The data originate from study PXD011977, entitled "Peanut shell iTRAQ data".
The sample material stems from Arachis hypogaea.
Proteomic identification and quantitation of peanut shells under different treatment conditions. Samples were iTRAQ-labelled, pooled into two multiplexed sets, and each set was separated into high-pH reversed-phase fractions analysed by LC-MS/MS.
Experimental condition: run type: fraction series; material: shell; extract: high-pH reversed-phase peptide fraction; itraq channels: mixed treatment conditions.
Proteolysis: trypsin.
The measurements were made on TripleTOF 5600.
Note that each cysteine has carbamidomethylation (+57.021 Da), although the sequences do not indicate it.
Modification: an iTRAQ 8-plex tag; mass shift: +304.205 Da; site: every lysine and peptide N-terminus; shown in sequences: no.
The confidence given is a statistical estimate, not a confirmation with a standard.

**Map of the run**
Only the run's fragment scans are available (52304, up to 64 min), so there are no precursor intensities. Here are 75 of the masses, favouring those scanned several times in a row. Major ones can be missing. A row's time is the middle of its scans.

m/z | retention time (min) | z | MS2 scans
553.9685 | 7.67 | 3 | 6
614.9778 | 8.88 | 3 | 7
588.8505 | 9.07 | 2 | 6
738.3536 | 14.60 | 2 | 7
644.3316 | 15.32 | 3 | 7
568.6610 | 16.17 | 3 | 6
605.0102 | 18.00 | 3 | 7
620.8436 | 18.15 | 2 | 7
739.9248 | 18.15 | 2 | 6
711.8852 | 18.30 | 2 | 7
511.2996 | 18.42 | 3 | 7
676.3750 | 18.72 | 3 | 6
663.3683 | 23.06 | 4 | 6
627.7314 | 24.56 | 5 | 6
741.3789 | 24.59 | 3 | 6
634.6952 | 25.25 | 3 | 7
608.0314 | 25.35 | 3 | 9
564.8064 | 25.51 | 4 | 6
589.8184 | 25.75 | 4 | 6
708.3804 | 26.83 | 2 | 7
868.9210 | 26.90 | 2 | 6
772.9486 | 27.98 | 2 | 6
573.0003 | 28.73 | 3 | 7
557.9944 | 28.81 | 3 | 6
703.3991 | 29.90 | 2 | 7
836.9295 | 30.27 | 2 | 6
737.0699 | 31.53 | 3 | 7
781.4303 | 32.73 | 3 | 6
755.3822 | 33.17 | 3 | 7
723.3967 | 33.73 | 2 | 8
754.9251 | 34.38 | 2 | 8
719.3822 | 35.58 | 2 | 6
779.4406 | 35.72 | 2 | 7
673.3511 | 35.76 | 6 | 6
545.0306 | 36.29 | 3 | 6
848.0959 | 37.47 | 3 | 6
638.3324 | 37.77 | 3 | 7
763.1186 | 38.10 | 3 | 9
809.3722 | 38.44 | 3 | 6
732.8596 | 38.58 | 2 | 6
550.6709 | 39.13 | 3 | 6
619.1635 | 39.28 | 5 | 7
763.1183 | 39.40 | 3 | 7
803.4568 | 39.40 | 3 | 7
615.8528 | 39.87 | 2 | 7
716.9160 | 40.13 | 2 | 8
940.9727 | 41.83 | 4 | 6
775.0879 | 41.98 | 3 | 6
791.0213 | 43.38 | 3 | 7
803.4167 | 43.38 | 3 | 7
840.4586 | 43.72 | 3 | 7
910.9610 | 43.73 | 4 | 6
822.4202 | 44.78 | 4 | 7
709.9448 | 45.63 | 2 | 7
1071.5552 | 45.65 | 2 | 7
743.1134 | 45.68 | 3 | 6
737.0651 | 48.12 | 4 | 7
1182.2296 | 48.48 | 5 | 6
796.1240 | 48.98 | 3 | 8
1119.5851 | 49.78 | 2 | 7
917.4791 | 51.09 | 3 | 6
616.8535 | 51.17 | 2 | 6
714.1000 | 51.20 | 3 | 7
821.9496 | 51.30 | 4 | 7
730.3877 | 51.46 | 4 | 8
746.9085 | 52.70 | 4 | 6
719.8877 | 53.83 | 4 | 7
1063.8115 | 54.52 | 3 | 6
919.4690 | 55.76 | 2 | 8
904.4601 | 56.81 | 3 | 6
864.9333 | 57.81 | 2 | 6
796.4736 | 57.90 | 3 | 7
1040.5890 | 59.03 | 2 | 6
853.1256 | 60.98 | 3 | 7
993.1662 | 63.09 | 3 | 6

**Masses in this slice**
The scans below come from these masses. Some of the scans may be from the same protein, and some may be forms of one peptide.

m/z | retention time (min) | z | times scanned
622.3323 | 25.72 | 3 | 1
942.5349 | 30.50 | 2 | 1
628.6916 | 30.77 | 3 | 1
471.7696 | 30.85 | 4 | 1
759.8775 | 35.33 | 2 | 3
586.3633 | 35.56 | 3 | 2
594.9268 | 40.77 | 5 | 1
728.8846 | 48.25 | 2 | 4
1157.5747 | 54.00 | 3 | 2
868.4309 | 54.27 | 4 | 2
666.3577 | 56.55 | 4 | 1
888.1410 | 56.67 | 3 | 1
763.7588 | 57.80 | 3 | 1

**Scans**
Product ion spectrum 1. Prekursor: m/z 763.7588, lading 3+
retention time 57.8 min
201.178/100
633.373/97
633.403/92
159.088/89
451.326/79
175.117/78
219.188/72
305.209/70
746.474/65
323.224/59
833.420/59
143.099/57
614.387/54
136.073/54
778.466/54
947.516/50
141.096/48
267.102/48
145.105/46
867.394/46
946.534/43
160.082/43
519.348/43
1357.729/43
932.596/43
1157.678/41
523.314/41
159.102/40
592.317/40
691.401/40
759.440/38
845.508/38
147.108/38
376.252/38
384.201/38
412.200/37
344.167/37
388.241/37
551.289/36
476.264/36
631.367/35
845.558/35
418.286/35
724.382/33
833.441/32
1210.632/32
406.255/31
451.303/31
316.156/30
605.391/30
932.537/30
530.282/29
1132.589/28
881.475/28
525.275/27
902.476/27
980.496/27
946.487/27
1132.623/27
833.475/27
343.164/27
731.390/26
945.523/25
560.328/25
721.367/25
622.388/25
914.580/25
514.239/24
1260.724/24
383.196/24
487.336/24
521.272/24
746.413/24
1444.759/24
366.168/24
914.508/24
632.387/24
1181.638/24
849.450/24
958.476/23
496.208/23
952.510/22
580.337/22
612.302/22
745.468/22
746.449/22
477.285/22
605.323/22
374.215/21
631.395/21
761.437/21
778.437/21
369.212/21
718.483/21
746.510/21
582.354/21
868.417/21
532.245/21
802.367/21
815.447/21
Peak labels: 175.117 -> y_1 +R | 631.367 -> y_5 | 746.413 -> y_6 +D | 833.441 -> y_7 +S | 946.534 -> y_8 +L | 1132.589 -> y_9 +W | 1357.729 -> y_12 +PGA | 1444.759 -> y_13 +S | 406.255 -> b_1 +T | 519.348 -> b_2 +L | 746.474 -> b_4 +NL | 1157.678 -> b_9 | 605.391 -> a_3 | 718.483 -> a_4
Proposed peptide: TLNLVSPGAWLSDLTLER 0.90
Source protein: DUF1639 family protein (Ahy_A07g033201, A0A445C8G8)

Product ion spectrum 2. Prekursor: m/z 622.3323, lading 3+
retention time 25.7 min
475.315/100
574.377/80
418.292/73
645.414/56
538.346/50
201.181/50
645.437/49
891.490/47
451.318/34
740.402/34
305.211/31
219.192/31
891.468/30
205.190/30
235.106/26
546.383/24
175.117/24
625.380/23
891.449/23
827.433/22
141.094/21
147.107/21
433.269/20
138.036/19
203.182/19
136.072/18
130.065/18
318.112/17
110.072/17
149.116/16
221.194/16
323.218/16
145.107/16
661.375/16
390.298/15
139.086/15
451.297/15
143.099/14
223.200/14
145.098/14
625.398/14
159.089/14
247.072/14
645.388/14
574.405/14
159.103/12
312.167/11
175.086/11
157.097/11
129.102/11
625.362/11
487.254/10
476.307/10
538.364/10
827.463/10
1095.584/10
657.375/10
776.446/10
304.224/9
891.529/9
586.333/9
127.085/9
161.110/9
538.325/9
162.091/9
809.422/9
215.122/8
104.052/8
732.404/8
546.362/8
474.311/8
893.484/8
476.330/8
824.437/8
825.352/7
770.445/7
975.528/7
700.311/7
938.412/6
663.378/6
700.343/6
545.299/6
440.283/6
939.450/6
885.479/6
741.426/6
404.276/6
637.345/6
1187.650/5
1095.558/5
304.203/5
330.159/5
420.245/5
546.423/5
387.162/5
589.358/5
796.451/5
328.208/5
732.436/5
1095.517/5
Peak labels: 175.117 -> y_1 +R | 487.254 -> y_5 | 586.333 -> y_6 +V | 657.375 -> y_7 +A | 770.445 -> y_8 +I | 885.479 -> y_9 +D | 433.269 -> b_1 +Q | 546.362 -> b_2 +L | 661.375 -> b_3 +D | 824.437 -> b_4 +Y | 1095.558 -> b_7 +GVD | 312.167 -> y_3-NH3 | 796.451 -> a_4 | 305.211 -> intact tag
Proposed peptide: QLDYGVDIAVGTPGR 0.90
Source protein: DEAD-box ATP-dependent RNA helicase (Ahy_B07g088496, A0A444YEL8)

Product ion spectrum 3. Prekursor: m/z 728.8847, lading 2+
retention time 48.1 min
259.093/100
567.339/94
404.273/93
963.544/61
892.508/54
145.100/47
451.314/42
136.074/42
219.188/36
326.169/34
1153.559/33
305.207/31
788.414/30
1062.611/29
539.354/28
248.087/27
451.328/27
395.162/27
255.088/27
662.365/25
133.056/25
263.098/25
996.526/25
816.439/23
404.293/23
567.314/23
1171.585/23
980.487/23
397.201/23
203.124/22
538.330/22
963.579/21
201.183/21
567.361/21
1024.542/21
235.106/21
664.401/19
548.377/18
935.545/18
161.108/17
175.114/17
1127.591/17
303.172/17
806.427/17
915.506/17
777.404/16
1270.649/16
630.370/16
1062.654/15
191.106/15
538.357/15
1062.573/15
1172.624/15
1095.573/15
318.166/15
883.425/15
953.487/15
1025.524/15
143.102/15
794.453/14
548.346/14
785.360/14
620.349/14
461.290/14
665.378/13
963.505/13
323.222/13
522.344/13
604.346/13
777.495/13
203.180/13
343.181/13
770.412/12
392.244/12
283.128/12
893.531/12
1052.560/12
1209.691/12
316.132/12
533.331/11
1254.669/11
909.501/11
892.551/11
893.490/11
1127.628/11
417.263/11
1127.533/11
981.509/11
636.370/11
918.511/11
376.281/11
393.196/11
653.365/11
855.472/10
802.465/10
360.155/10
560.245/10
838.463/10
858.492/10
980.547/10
Peak labels: 248.087 -> y_2 +DN | 395.162 -> y_3 +F | 404.273 -> b_1 +V | 567.339 -> b_2 +Y | 664.401 -> b_3 +P | 777.495 -> b_4 +L | 892.508 -> b_5 +D | 963.544 -> b_6 +A | 1062.611 -> b_7 +V | 1209.691 -> b_8 +F | 376.281 -> a_1 | 539.354 -> a_2 | 935.545 -> a_6 | 326.169 -> int. PLD | 136.074 -> Imm-Y
Proposed peptide: VYPLDAVFDN 0.99
Source protein: Enoyl-[acyl-carrier-protein] reductase [NADH], chloroplastic (ENR1-3, D8KXZ8)

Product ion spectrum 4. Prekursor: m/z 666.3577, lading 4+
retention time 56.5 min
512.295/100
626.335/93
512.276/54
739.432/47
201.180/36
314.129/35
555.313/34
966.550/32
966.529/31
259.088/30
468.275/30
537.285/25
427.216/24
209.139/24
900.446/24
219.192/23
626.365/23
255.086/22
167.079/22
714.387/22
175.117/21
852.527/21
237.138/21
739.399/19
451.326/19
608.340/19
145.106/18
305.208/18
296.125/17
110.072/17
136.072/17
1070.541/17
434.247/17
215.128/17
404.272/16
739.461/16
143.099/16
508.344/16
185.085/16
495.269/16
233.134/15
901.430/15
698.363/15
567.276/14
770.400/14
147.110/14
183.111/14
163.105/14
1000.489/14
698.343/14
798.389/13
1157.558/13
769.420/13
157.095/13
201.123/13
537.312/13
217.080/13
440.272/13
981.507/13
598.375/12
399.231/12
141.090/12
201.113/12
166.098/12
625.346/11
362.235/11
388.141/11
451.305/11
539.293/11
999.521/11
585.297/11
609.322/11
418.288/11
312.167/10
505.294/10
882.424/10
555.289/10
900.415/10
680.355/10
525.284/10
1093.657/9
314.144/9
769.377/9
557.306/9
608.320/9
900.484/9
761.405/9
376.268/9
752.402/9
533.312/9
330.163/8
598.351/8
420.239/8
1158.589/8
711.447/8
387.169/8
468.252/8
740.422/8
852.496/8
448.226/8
Peak labels: 175.117 -> y_1 +R | 512.295 -> y_4 +HVT | 698.363 -> y_6 +AN[Deamidated] | 900.446 -> y_8 +MA | 999.521 -> y_9 +V | 1070.541 -> y_10 +A | 1157.558 -> y_11 +S | 468.275 -> b_1 +Y | 555.313 -> b_2 +S | 626.335 -> b_3 +A | 739.432 -> b_4 +I | 852.527 -> b_5 +L | 966.550 -> b_6 +N | 495.269 -> y_4-NH3 | 609.322 -> y_5-H2O | 680.355 -> y_6-H2O | 882.424 -> y_8-H2O | 981.507 -> y_9-H2O | 608.340 -> b_3-H2O | 598.351 -> a_3 | 427.216 -> int. IPSE | 110.072 -> Imm-H
Proposed peptide: YSAILNIPSELSAVMAAN[Deamidated]HVTR 0.95
Source protein: Leucine aminopeptidase (Ahy_B09g099503, A0A444XUU8)

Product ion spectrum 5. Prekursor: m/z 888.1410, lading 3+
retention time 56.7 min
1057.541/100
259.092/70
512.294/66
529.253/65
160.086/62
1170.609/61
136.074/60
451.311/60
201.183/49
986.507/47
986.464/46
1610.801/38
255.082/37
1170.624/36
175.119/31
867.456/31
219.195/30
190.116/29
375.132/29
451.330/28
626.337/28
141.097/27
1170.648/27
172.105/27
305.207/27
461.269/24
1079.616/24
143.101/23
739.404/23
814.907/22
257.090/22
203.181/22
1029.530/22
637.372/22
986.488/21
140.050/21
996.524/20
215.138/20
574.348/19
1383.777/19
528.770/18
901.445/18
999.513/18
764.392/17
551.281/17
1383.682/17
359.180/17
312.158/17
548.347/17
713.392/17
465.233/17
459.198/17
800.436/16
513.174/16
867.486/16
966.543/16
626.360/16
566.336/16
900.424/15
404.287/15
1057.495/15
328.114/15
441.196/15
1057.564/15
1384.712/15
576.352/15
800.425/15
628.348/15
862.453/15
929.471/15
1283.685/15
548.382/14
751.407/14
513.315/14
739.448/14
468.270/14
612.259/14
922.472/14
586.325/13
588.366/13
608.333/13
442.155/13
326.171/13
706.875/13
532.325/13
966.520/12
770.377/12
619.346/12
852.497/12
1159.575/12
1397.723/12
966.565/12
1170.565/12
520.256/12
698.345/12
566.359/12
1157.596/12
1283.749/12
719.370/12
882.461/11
The same neutral mass as scan 4, in a different charge state and at about the same time. Shared peaks include that scan's b_1, b_3, b_6, y_1, y_4 and y_9.
Peak labels: 175.119 -> y_1 +R | 512.294 -> y_4 +HVT | 698.345 -> y_6 +AN[Deamidated] | 900.424 -> y_8 +MA | 999.513 -> y_9 +V | 1157.596 -> y_11 +SA | 468.270 -> b_1 +Y | 626.337 -> b_3 +SA | 852.497 -> b_5 +IL | 966.565 -> b_6 +N | 1079.616 -> b_7 +I | 608.333 -> b_3-H2O | 882.461 -> parent-NH3+++ | 136.074 -> Imm-Y
Proposed peptide: YSAILNIPSELSAVMAAN[Deamidated]HVTR 0.50; alternatively other 0.50
Source protein: Leucine aminopeptidase (Ahy_B09g099503, A0A444XUU8), if the peptide is right

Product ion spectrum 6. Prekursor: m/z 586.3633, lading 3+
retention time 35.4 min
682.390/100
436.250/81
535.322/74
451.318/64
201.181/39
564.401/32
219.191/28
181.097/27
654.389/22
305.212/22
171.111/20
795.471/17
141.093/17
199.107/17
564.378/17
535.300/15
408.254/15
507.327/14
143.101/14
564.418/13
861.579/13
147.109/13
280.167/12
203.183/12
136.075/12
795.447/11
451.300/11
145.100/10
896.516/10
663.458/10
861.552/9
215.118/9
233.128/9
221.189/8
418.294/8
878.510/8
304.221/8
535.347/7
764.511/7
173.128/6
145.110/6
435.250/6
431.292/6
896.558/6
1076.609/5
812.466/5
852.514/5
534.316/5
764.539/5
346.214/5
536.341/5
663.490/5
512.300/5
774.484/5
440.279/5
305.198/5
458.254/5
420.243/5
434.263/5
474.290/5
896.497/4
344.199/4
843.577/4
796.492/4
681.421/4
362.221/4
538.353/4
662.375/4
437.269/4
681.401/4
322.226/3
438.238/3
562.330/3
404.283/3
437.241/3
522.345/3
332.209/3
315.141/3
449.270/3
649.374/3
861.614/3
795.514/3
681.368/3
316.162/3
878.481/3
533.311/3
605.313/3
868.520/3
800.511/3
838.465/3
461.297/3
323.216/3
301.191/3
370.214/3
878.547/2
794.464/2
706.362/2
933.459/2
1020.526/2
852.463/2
Peak labels: 451.318 -> y_1 +K | 564.401 -> y_2 +I | 663.458 -> y_3 +V | 764.511 -> y_4 +T | 861.579 -> y_5 +P | 431.292 -> y_5++ | 538.353 -> y_7++ +LT | 436.250 -> b_1 +M | 535.322 -> b_2 +V | 682.390 -> b_3 +F | 795.471 -> b_4 +L | 896.516 -> b_5 +T | 843.577 -> y_5-H2O | 878.510 -> b_5-H2O | 1076.609 -> b_7-H2O | 408.254 -> a_1 | 507.327 -> a_2 | 654.389 -> a_3 | 868.520 -> a_5 | 171.111 -> int. TP-CO | 181.097 -> int. TP-H2O | 199.107 -> int. TP | 305.212 -> intact tag
Proposed peptide: MVFLTPTVIK 0.99
Source protein: Leucine aminopeptidase (Ahy_B09g099503, A0A444XUU8)

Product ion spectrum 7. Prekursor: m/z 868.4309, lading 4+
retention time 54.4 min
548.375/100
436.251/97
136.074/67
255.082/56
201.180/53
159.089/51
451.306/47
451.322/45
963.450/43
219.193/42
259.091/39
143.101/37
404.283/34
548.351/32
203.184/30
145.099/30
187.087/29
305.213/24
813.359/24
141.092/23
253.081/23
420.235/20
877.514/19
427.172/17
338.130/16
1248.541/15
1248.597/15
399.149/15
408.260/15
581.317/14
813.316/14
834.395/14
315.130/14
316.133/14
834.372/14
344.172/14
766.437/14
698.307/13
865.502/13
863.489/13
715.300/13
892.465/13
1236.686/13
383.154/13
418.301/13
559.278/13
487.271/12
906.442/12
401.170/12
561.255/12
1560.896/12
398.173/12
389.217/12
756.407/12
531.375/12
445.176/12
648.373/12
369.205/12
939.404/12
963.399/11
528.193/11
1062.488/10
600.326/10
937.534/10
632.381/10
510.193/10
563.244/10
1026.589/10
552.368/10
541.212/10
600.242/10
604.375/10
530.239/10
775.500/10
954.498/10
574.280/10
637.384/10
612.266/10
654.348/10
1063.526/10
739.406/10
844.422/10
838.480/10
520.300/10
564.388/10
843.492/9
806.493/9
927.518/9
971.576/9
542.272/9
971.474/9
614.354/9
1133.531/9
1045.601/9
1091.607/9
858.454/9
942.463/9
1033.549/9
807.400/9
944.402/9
Peak labels: 451.322 -> y_1 +K | 548.375 -> y_2 +P | 775.500 -> y_4 +NL | 436.251 -> b_1 +M | 834.395 -> b_5 | 963.450 -> b_6 +E | 1062.488 -> b_7 +V | 1133.531 -> b_8 +A | 408.260 -> a_1 | 315.130 -> int. GQE | 399.149 -> int. PGED | 528.193 -> int. PGEDE | 136.074 -> Imm-Y | 159.089 -> Imm-W | 305.213 -> intact tag
Proposed peptide: MPGEDEVADWQGQEWELYLDNLPK 0.90
Source protein: Leucine aminopeptidase (Ahy_B09g099503, A0A444XUU8)

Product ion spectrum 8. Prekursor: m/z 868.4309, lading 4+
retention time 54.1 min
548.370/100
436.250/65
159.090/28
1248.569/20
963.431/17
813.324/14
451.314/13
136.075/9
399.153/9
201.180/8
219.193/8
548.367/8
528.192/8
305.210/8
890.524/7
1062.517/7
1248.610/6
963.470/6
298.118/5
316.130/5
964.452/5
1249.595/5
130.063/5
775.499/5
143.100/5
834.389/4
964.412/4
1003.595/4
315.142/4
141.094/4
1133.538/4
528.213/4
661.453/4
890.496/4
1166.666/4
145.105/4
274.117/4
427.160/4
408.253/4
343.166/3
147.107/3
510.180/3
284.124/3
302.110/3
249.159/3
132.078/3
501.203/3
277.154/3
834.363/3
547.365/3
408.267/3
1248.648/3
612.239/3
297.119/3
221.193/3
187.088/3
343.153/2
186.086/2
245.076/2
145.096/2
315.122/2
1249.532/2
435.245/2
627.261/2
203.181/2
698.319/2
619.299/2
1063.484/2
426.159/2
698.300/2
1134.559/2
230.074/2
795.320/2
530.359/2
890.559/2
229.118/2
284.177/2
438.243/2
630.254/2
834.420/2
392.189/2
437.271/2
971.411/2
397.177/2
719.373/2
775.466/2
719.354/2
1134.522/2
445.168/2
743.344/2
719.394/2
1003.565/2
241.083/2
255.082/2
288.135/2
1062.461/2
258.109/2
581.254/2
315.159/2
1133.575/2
Same precursor as scan 7 and at about the same time. Recurring here: that scan's b_1, b_5, b_6, b_8, y_1, y_2 and y_4.
Peak labels: 451.314 -> y_1 +K | 548.370 -> y_2 +P | 661.453 -> y_3 +L | 775.499 -> y_4 +N | 890.524 -> y_5 +D | 1003.595 -> y_6 +L | 1166.666 -> y_7 +Y | 436.250 -> b_1 +M | 719.373 -> b_4 +PGE | 834.389 -> b_5 +D | 963.431 -> b_6 +E | 1062.517 -> b_7 +V | 1133.538 -> b_8 +A | 1248.569 -> b_9 +D | 530.359 -> y_2-H2O | 408.253 -> a_1 | 186.086 -> int. QG | 229.118 -> int. EV | 230.074 -> int. DN | 245.076 -> int. ED | 249.159 -> int. LY-CO | 258.109 -> int. QE | 274.117 -> int. DW-CO | 277.154 -> int. LY | 284.124 -> int. PGE | 288.135 -> int. EW-CO | 298.118 -> int. EW-H2O | 302.110 -> int. DW | 315.142 -> int. WQ | 316.130 -> int. EW | 427.160 -> int. EWE-H2O | 445.168 -> int. EWE | 528.192 -> int. PGEDE | 627.261 -> int. PGEDEV | 136.075 -> Imm-Y | 159.090 -> Imm-W | 305.210 -> intact tag
Proposed peptide: MPGEDEVADWQGQEWELYLDNLPK 0.99
Source protein: Leucine aminopeptidase (Ahy_B09g099503, A0A444XUU8)

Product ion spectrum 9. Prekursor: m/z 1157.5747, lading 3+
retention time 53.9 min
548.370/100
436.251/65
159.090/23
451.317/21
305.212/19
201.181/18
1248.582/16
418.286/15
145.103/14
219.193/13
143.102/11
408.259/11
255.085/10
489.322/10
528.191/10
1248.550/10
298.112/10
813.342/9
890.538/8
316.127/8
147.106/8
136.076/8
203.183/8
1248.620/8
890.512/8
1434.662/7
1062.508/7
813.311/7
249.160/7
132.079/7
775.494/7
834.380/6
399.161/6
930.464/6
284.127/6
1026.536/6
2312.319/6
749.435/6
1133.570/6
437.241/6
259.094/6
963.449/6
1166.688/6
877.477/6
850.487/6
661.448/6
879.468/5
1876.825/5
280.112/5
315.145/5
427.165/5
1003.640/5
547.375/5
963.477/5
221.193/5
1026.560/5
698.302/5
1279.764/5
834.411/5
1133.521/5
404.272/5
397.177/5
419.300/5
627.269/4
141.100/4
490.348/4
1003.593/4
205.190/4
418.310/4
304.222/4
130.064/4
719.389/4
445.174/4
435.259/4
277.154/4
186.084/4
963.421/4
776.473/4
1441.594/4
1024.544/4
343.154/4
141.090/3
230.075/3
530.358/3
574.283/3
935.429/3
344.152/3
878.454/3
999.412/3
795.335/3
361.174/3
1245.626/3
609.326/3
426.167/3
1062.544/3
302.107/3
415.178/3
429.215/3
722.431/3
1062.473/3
The same neutral mass as scan 7, in a different charge state. The peaks in common include that scan's b_1, b_5, b_6, b_7, y_1, y_2 and y_4.
Peak labels: 451.317 -> y_1 +K | 548.370 -> y_2 +P | 661.448 -> y_3 +L | 775.494 -> y_4 +N | 890.512 -> y_5 +D | 1003.593 -> y_6 +L | 1166.688 -> y_7 +Y | 1279.764 -> y_8 +L | 436.251 -> b_1 +M | 834.411 -> b_5 | 963.449 -> b_6 +E | 1062.508 -> b_7 +V | 1248.582 -> b_9 +AD | 1434.662 -> b_10 +W | 1876.825 -> b_14 | 530.358 -> y_2-H2O | 1245.626 -> y_18-H2O++ | 408.259 -> a_1 | 429.215 -> int. WEL | 445.174 -> int. EWE | 528.191 -> int. PGEDE | 136.076 -> Imm-Y | 159.090 -> Imm-W | 305.212 -> intact tag
Proposed peptide: MPGEDEVADWQGQEWELYLDNLPK 0.99
Source protein: Leucine aminopeptidase (Ahy_B09g099503, A0A444XUU8)

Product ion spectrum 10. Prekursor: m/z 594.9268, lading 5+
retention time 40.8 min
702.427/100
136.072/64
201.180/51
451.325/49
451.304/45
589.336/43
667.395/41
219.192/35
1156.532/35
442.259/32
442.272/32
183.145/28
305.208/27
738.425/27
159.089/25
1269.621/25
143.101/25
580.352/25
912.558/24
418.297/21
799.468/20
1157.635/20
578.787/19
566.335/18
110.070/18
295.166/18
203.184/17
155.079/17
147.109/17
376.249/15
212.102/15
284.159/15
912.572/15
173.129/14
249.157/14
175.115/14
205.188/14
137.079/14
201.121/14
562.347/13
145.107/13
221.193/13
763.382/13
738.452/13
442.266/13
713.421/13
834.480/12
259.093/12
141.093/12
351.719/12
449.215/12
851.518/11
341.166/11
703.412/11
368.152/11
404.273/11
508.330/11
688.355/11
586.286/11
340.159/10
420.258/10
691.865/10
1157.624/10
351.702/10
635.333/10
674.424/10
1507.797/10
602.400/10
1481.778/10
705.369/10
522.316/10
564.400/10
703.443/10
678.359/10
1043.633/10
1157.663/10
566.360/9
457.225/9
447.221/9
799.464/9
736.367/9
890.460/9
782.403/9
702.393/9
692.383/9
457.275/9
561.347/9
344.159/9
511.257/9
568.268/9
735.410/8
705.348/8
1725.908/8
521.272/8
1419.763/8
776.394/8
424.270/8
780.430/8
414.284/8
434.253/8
Peak labels: 451.325 -> y_1 +K | 580.352 -> y_2 +E | 667.395 -> y_3 +S | 738.425 -> y_4 +A | 851.518 -> y_5 +I | 442.272 -> b_1 +H | 589.336 -> b_2 +F | 702.427 -> b_3 +L | 351.719 -> b_3++ | 799.468 -> b_4 +P | 912.558 -> b_5 +I | 1157.635 -> b_7 +MN | 562.347 -> y_2-H2O | 834.480 -> y_5-NH3 | 763.382 -> b_12-NH3++ | 1725.908 -> b_14-NH3 | 414.284 -> a_1 | 561.347 -> a_2 | 674.424 -> a_3 | 212.102 -> int. PGG | 110.070 -> Imm-H
Proposed peptide: HFLPIMNPGGSSISLTYIASEK 0.99
Source protein: Enoyl-[acyl-carrier-protein] reductase [NADH], chloroplastic (ENR1-3, D8KXZ8)

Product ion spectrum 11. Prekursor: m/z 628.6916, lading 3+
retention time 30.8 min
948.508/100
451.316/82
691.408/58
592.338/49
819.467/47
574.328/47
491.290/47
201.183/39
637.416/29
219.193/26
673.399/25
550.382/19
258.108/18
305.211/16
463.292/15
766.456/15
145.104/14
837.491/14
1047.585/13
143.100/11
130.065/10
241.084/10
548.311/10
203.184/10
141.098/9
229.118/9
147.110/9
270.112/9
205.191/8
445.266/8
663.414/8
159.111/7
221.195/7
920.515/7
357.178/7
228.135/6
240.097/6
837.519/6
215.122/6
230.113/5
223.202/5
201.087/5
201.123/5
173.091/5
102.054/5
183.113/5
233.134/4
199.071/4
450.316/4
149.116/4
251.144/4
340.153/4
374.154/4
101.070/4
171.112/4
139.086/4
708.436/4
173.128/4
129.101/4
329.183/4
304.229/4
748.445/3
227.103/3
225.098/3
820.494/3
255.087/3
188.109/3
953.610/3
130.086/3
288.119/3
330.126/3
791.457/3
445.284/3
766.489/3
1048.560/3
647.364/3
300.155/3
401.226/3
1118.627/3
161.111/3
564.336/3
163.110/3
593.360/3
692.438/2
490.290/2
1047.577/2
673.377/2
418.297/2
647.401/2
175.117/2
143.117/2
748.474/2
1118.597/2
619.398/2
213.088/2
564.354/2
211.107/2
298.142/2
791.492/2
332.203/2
Peak labels: 451.316 -> y_1 +K | 550.382 -> y_2 +V | 637.416 -> y_3 +S | 766.456 -> y_4 +E | 837.491 -> y_5 +A | 491.290 -> b_1 +W | 592.338 -> b_2 +T | 691.408 -> b_3 +V | 819.467 -> b_4 +Q | 948.508 -> b_5 +E | 1047.577 -> b_6 +V | 1118.627 -> b_7 +A | 619.398 -> y_3-H2O | 748.445 -> y_4-H2O | 1047.585 -> y_7-H2O | 574.328 -> b_2-H2O | 673.399 -> b_3-H2O | 463.292 -> a_1 | 564.336 -> a_2 | 663.414 -> a_3 | 920.515 -> a_5 | 143.117 -> int. VA-CO | 171.112 -> int. VA | 173.091 -> int. AE-CO | 173.128 -> int. TV-CO | 183.113 -> int. TV-H2O | 201.087 -> int. AE | 201.123 -> int. TV | 211.107 -> int. EV-H2O | 228.135 -> int. VQ | 229.118 -> int. EV | 230.113 -> int. QE-CO | 240.097 -> int. QE-H2O | 258.108 -> int. QE | 288.119 -> int. AES | 300.155 -> int. EVA | 329.183 -> int. TVQ | 357.178 -> int. VQE | 101.070 -> Imm-Q | 102.054 -> Imm-E | 305.211 -> intact tag
Proposed peptide: WTVQEVAESVK 0.99
Source protein: Enoyl-[acyl-carrier-protein] reductase [NADH], chloroplastic (ENR1-3, D8KXZ8)

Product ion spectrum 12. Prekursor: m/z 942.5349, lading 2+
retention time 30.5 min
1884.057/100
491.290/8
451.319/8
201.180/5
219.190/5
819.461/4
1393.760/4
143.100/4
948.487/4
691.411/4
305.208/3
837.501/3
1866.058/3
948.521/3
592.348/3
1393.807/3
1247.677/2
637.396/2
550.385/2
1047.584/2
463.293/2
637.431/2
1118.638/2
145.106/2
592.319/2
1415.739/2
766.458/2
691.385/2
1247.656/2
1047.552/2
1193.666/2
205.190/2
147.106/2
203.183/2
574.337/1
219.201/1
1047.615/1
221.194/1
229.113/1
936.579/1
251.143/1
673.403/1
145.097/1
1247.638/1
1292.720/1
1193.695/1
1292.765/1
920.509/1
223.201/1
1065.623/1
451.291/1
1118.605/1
Same neutral mass as scan 11, in a different charge state and at about the same time. Shared peaks include scan 11's b_5, b_6, b_7, y_1, y_2, y_3, y_4 and y_5.
Peak labels: 451.319 -> y_1 +K | 550.385 -> y_2 +V | 637.431 -> y_3 +S | 766.458 -> y_4 +E | 837.501 -> y_5 +A | 936.579 -> y_6 +V | 1065.623 -> y_7 +E | 1193.666 -> y_8 +Q | 1292.720 -> y_9 +V | 1393.807 -> y_10 +T | 491.290 -> b_1 +W | 592.348 -> b_2 +T | 691.411 -> b_3 +V | 819.461 -> b_4 +Q | 948.521 -> b_5 +E | 1047.584 -> b_6 +V | 1118.605 -> b_7 +A | 1247.656 -> b_8 +E | 574.337 -> b_2-H2O | 673.403 -> b_3-H2O | 1415.739 -> b_10-H2O | 463.293 -> a_1
Proposed peptide: WTVQEVAESVK 0.99
Source protein: Enoyl-[acyl-carrier-protein] reductase [NADH], chloroplastic (ENR1-3, D8KXZ8)

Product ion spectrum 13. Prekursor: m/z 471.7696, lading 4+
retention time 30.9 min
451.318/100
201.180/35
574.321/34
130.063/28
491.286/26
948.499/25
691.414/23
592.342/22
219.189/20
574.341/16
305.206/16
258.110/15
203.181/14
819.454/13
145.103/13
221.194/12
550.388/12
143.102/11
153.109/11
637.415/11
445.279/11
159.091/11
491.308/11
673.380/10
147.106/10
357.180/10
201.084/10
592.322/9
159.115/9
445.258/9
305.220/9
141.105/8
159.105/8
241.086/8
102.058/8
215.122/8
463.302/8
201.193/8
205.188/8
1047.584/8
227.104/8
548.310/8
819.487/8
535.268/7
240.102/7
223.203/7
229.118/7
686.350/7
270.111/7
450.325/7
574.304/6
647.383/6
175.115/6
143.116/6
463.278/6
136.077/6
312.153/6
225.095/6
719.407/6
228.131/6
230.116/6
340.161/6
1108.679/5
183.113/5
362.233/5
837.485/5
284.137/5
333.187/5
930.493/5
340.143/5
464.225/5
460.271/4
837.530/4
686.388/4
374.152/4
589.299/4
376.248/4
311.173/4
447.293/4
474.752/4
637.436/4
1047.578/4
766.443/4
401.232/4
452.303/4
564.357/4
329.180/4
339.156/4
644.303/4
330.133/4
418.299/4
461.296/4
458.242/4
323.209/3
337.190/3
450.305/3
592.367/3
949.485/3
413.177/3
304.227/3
Same neutral mass as scan 11, in a different charge state and at about the same time. Recurring here: scan 11's b_3, b_4, b_5, b_6, y_1, y_2, y_3 and y_5.
Peak labels: 451.318 -> y_1 +K | 550.388 -> y_2 +V | 637.415 -> y_3 +S | 837.485 -> y_5 +AE | 491.286 -> b_1 +W | 592.342 -> b_2 +T | 691.414 -> b_3 +V | 819.454 -> b_4 +Q | 948.499 -> b_5 +E | 1047.578 -> b_6 +V | 819.487 -> y_5-H2O | 460.271 -> y_6-NH3++ | 1047.584 -> y_7-H2O | 574.321 -> b_2-H2O | 930.493 -> b_5-H2O | 463.302 -> a_1 | 311.173 -> int. TVQ-H2O | 329.180 -> int. TVQ | 159.091 -> Imm-W
Proposed peptide: WTVQEVAESVK 0.99
Source protein: Enoyl-[acyl-carrier-protein] reductase [NADH], chloroplastic (ENR1-3, D8KXZ8)

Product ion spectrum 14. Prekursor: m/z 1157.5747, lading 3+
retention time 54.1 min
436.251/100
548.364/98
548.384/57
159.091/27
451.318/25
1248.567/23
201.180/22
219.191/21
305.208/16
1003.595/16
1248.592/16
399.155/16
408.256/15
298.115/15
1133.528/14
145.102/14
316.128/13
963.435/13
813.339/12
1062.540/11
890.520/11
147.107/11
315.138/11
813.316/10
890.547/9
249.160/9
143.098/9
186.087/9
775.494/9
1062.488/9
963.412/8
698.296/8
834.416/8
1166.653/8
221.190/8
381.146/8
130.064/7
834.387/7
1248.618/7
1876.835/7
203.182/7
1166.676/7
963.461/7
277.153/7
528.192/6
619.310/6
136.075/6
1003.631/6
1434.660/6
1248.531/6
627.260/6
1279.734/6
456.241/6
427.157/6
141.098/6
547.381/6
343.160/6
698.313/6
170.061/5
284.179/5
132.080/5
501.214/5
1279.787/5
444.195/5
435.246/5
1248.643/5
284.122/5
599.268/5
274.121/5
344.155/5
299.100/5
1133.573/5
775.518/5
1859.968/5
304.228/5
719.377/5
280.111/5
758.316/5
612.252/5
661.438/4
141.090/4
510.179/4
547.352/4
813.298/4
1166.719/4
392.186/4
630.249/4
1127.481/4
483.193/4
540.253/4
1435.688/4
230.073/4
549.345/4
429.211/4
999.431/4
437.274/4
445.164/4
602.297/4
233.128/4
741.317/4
Same precursor as scan 9 and at about the same time. Recurring here: that scan's b_14, y_1, y_2, y_3, y_4, y_5, y_6 and y_7.
Peak labels: 451.318 -> y_1 +K | 548.364 -> y_2 +P | 661.438 -> y_3 +L | 775.494 -> y_4 +N | 890.520 -> y_5 +D | 1003.595 -> y_6 +L | 1166.676 -> y_7 +Y | 1279.734 -> y_8 +L | 436.251 -> b_1 +M | 719.377 -> b_4 +PGE | 834.387 -> b_5 +D | 963.435 -> b_6 +E | 1062.488 -> b_7 +V | 1133.528 -> b_8 +A | 1248.567 -> b_9 +D | 1434.660 -> b_10 +W | 1876.835 -> b_14 | 408.256 -> a_1 | 284.122 -> int. PGE | 343.160 -> int. LDN | 429.211 -> int. WEL | 456.241 -> int. LDNL | 528.192 -> int. PGEDE | 627.260 -> int. PGEDEV | 136.075 -> Imm-Y | 159.091 -> Imm-W
Proposed peptide: MPGEDEVADWQGQEWELYLDNLPK 0.99
Source protein: Leucine aminopeptidase (Ahy_B09g099503, A0A444XUU8)

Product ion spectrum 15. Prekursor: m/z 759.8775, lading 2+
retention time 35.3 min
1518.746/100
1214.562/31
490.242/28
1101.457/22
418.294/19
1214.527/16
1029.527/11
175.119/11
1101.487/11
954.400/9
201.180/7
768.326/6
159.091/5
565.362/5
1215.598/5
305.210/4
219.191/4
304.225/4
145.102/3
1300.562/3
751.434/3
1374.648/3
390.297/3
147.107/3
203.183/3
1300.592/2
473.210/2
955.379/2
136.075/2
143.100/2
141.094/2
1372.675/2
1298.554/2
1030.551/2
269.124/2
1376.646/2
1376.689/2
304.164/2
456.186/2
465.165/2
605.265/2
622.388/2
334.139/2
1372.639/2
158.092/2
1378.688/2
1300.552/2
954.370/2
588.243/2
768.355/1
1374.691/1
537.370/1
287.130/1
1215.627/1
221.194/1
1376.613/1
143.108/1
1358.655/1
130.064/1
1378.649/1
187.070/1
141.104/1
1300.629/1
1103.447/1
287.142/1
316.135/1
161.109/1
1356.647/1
Peak labels: 175.119 -> y_1 +R | 304.164 -> y_2 +E | 490.242 -> y_3 +W | 605.265 -> y_4 +D | 768.326 -> y_5 +Y | 954.400 -> y_7 +GE | 1101.457 -> y_8 +F | 418.294 -> b_1 +L | 565.362 -> b_2 +F | 622.388 -> b_3 +G | 751.434 -> b_4 +E | 1029.527 -> b_6 +YD | 1215.598 -> b_7 +W | 158.092 -> y_1-NH3 | 287.130 -> y_2-NH3 | 473.210 -> y_3-NH3 | 588.243 -> y_4-NH3 | 390.297 -> a_1 | 537.370 -> a_2 | 1518.746 -> parent | 334.139 -> int. FGE | 465.165 -> int. GEYD | 136.075 -> Imm-Y | 159.091 -> Imm-W
Proposed peptide: LFGEYDWER 0.99
Source protein: Leucine aminopeptidase (Ahy_B09g099503, A0A444XUU8)

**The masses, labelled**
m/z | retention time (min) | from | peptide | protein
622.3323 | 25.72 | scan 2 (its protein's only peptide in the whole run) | QLDYGVDIAVGTPGR | DEAD-box ATP-dependent RNA helicase (A0A444YEL8) (rests on one peptide)
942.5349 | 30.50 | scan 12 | WTVQEVAESVK | ENR1-3
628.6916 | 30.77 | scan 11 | WTVQEVAESVK | ENR1-3
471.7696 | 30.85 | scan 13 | WTVQEVAESVK | ENR1-3
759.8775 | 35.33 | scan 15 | LFGEYDWER | Leucine aminopeptidase (A0A444XUU8)
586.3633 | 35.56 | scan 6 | MVFLTPTVIK | Leucine aminopeptidase (A0A444XUU8)
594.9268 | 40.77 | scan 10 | HFLPIMNPGGSSISLTYIASEK | ENR1-3
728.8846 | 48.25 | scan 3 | VYPLDAVFDN | ENR1-3
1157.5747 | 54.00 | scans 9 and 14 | MPGEDEVADWQGQEWELYLDNLPK | Leucine aminopeptidase (A0A444XUU8)
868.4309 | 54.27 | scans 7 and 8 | MPGEDEVADWQGQEWELYLDNLPK | Leucine aminopeptidase (A0A444XUU8)
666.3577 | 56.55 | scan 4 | YSAILNIPSELSAVMAAN[Deamidated]HVTR | Leucine aminopeptidase (A0A444XUU8)
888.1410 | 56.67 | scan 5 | YSAILNIPSELSAVMAAN[Deamidated]HVTR (uncertain) | Leucine aminopeptidase (A0A444XUU8), if the peptide is right
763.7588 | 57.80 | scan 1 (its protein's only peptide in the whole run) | TLNLVSPGAWLSDLTLER | DUF1639 family protein (A0A445C8G8) (rests on one peptide)

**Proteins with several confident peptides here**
- Scans 3, 10, 11, 12 and 13: 3 peptides of Enoyl-[acyl-carrier-protein] reductase [NADH], chloroplastic (ENR1-3, D8KXZ8). These scans cover residues 157-166, 186-196 and 244-265 of its 389 residues.
- Scans 4, 6, 7, 8, 9, 14 and 15: 4 peptides of Leucine aminopeptidase (Ahy_B09g099503, A0A444XUU8). These scans cover residues 148-169, 255-263, 283-292 and 484-507 of its 609 residues. Scan 5 may belong here too.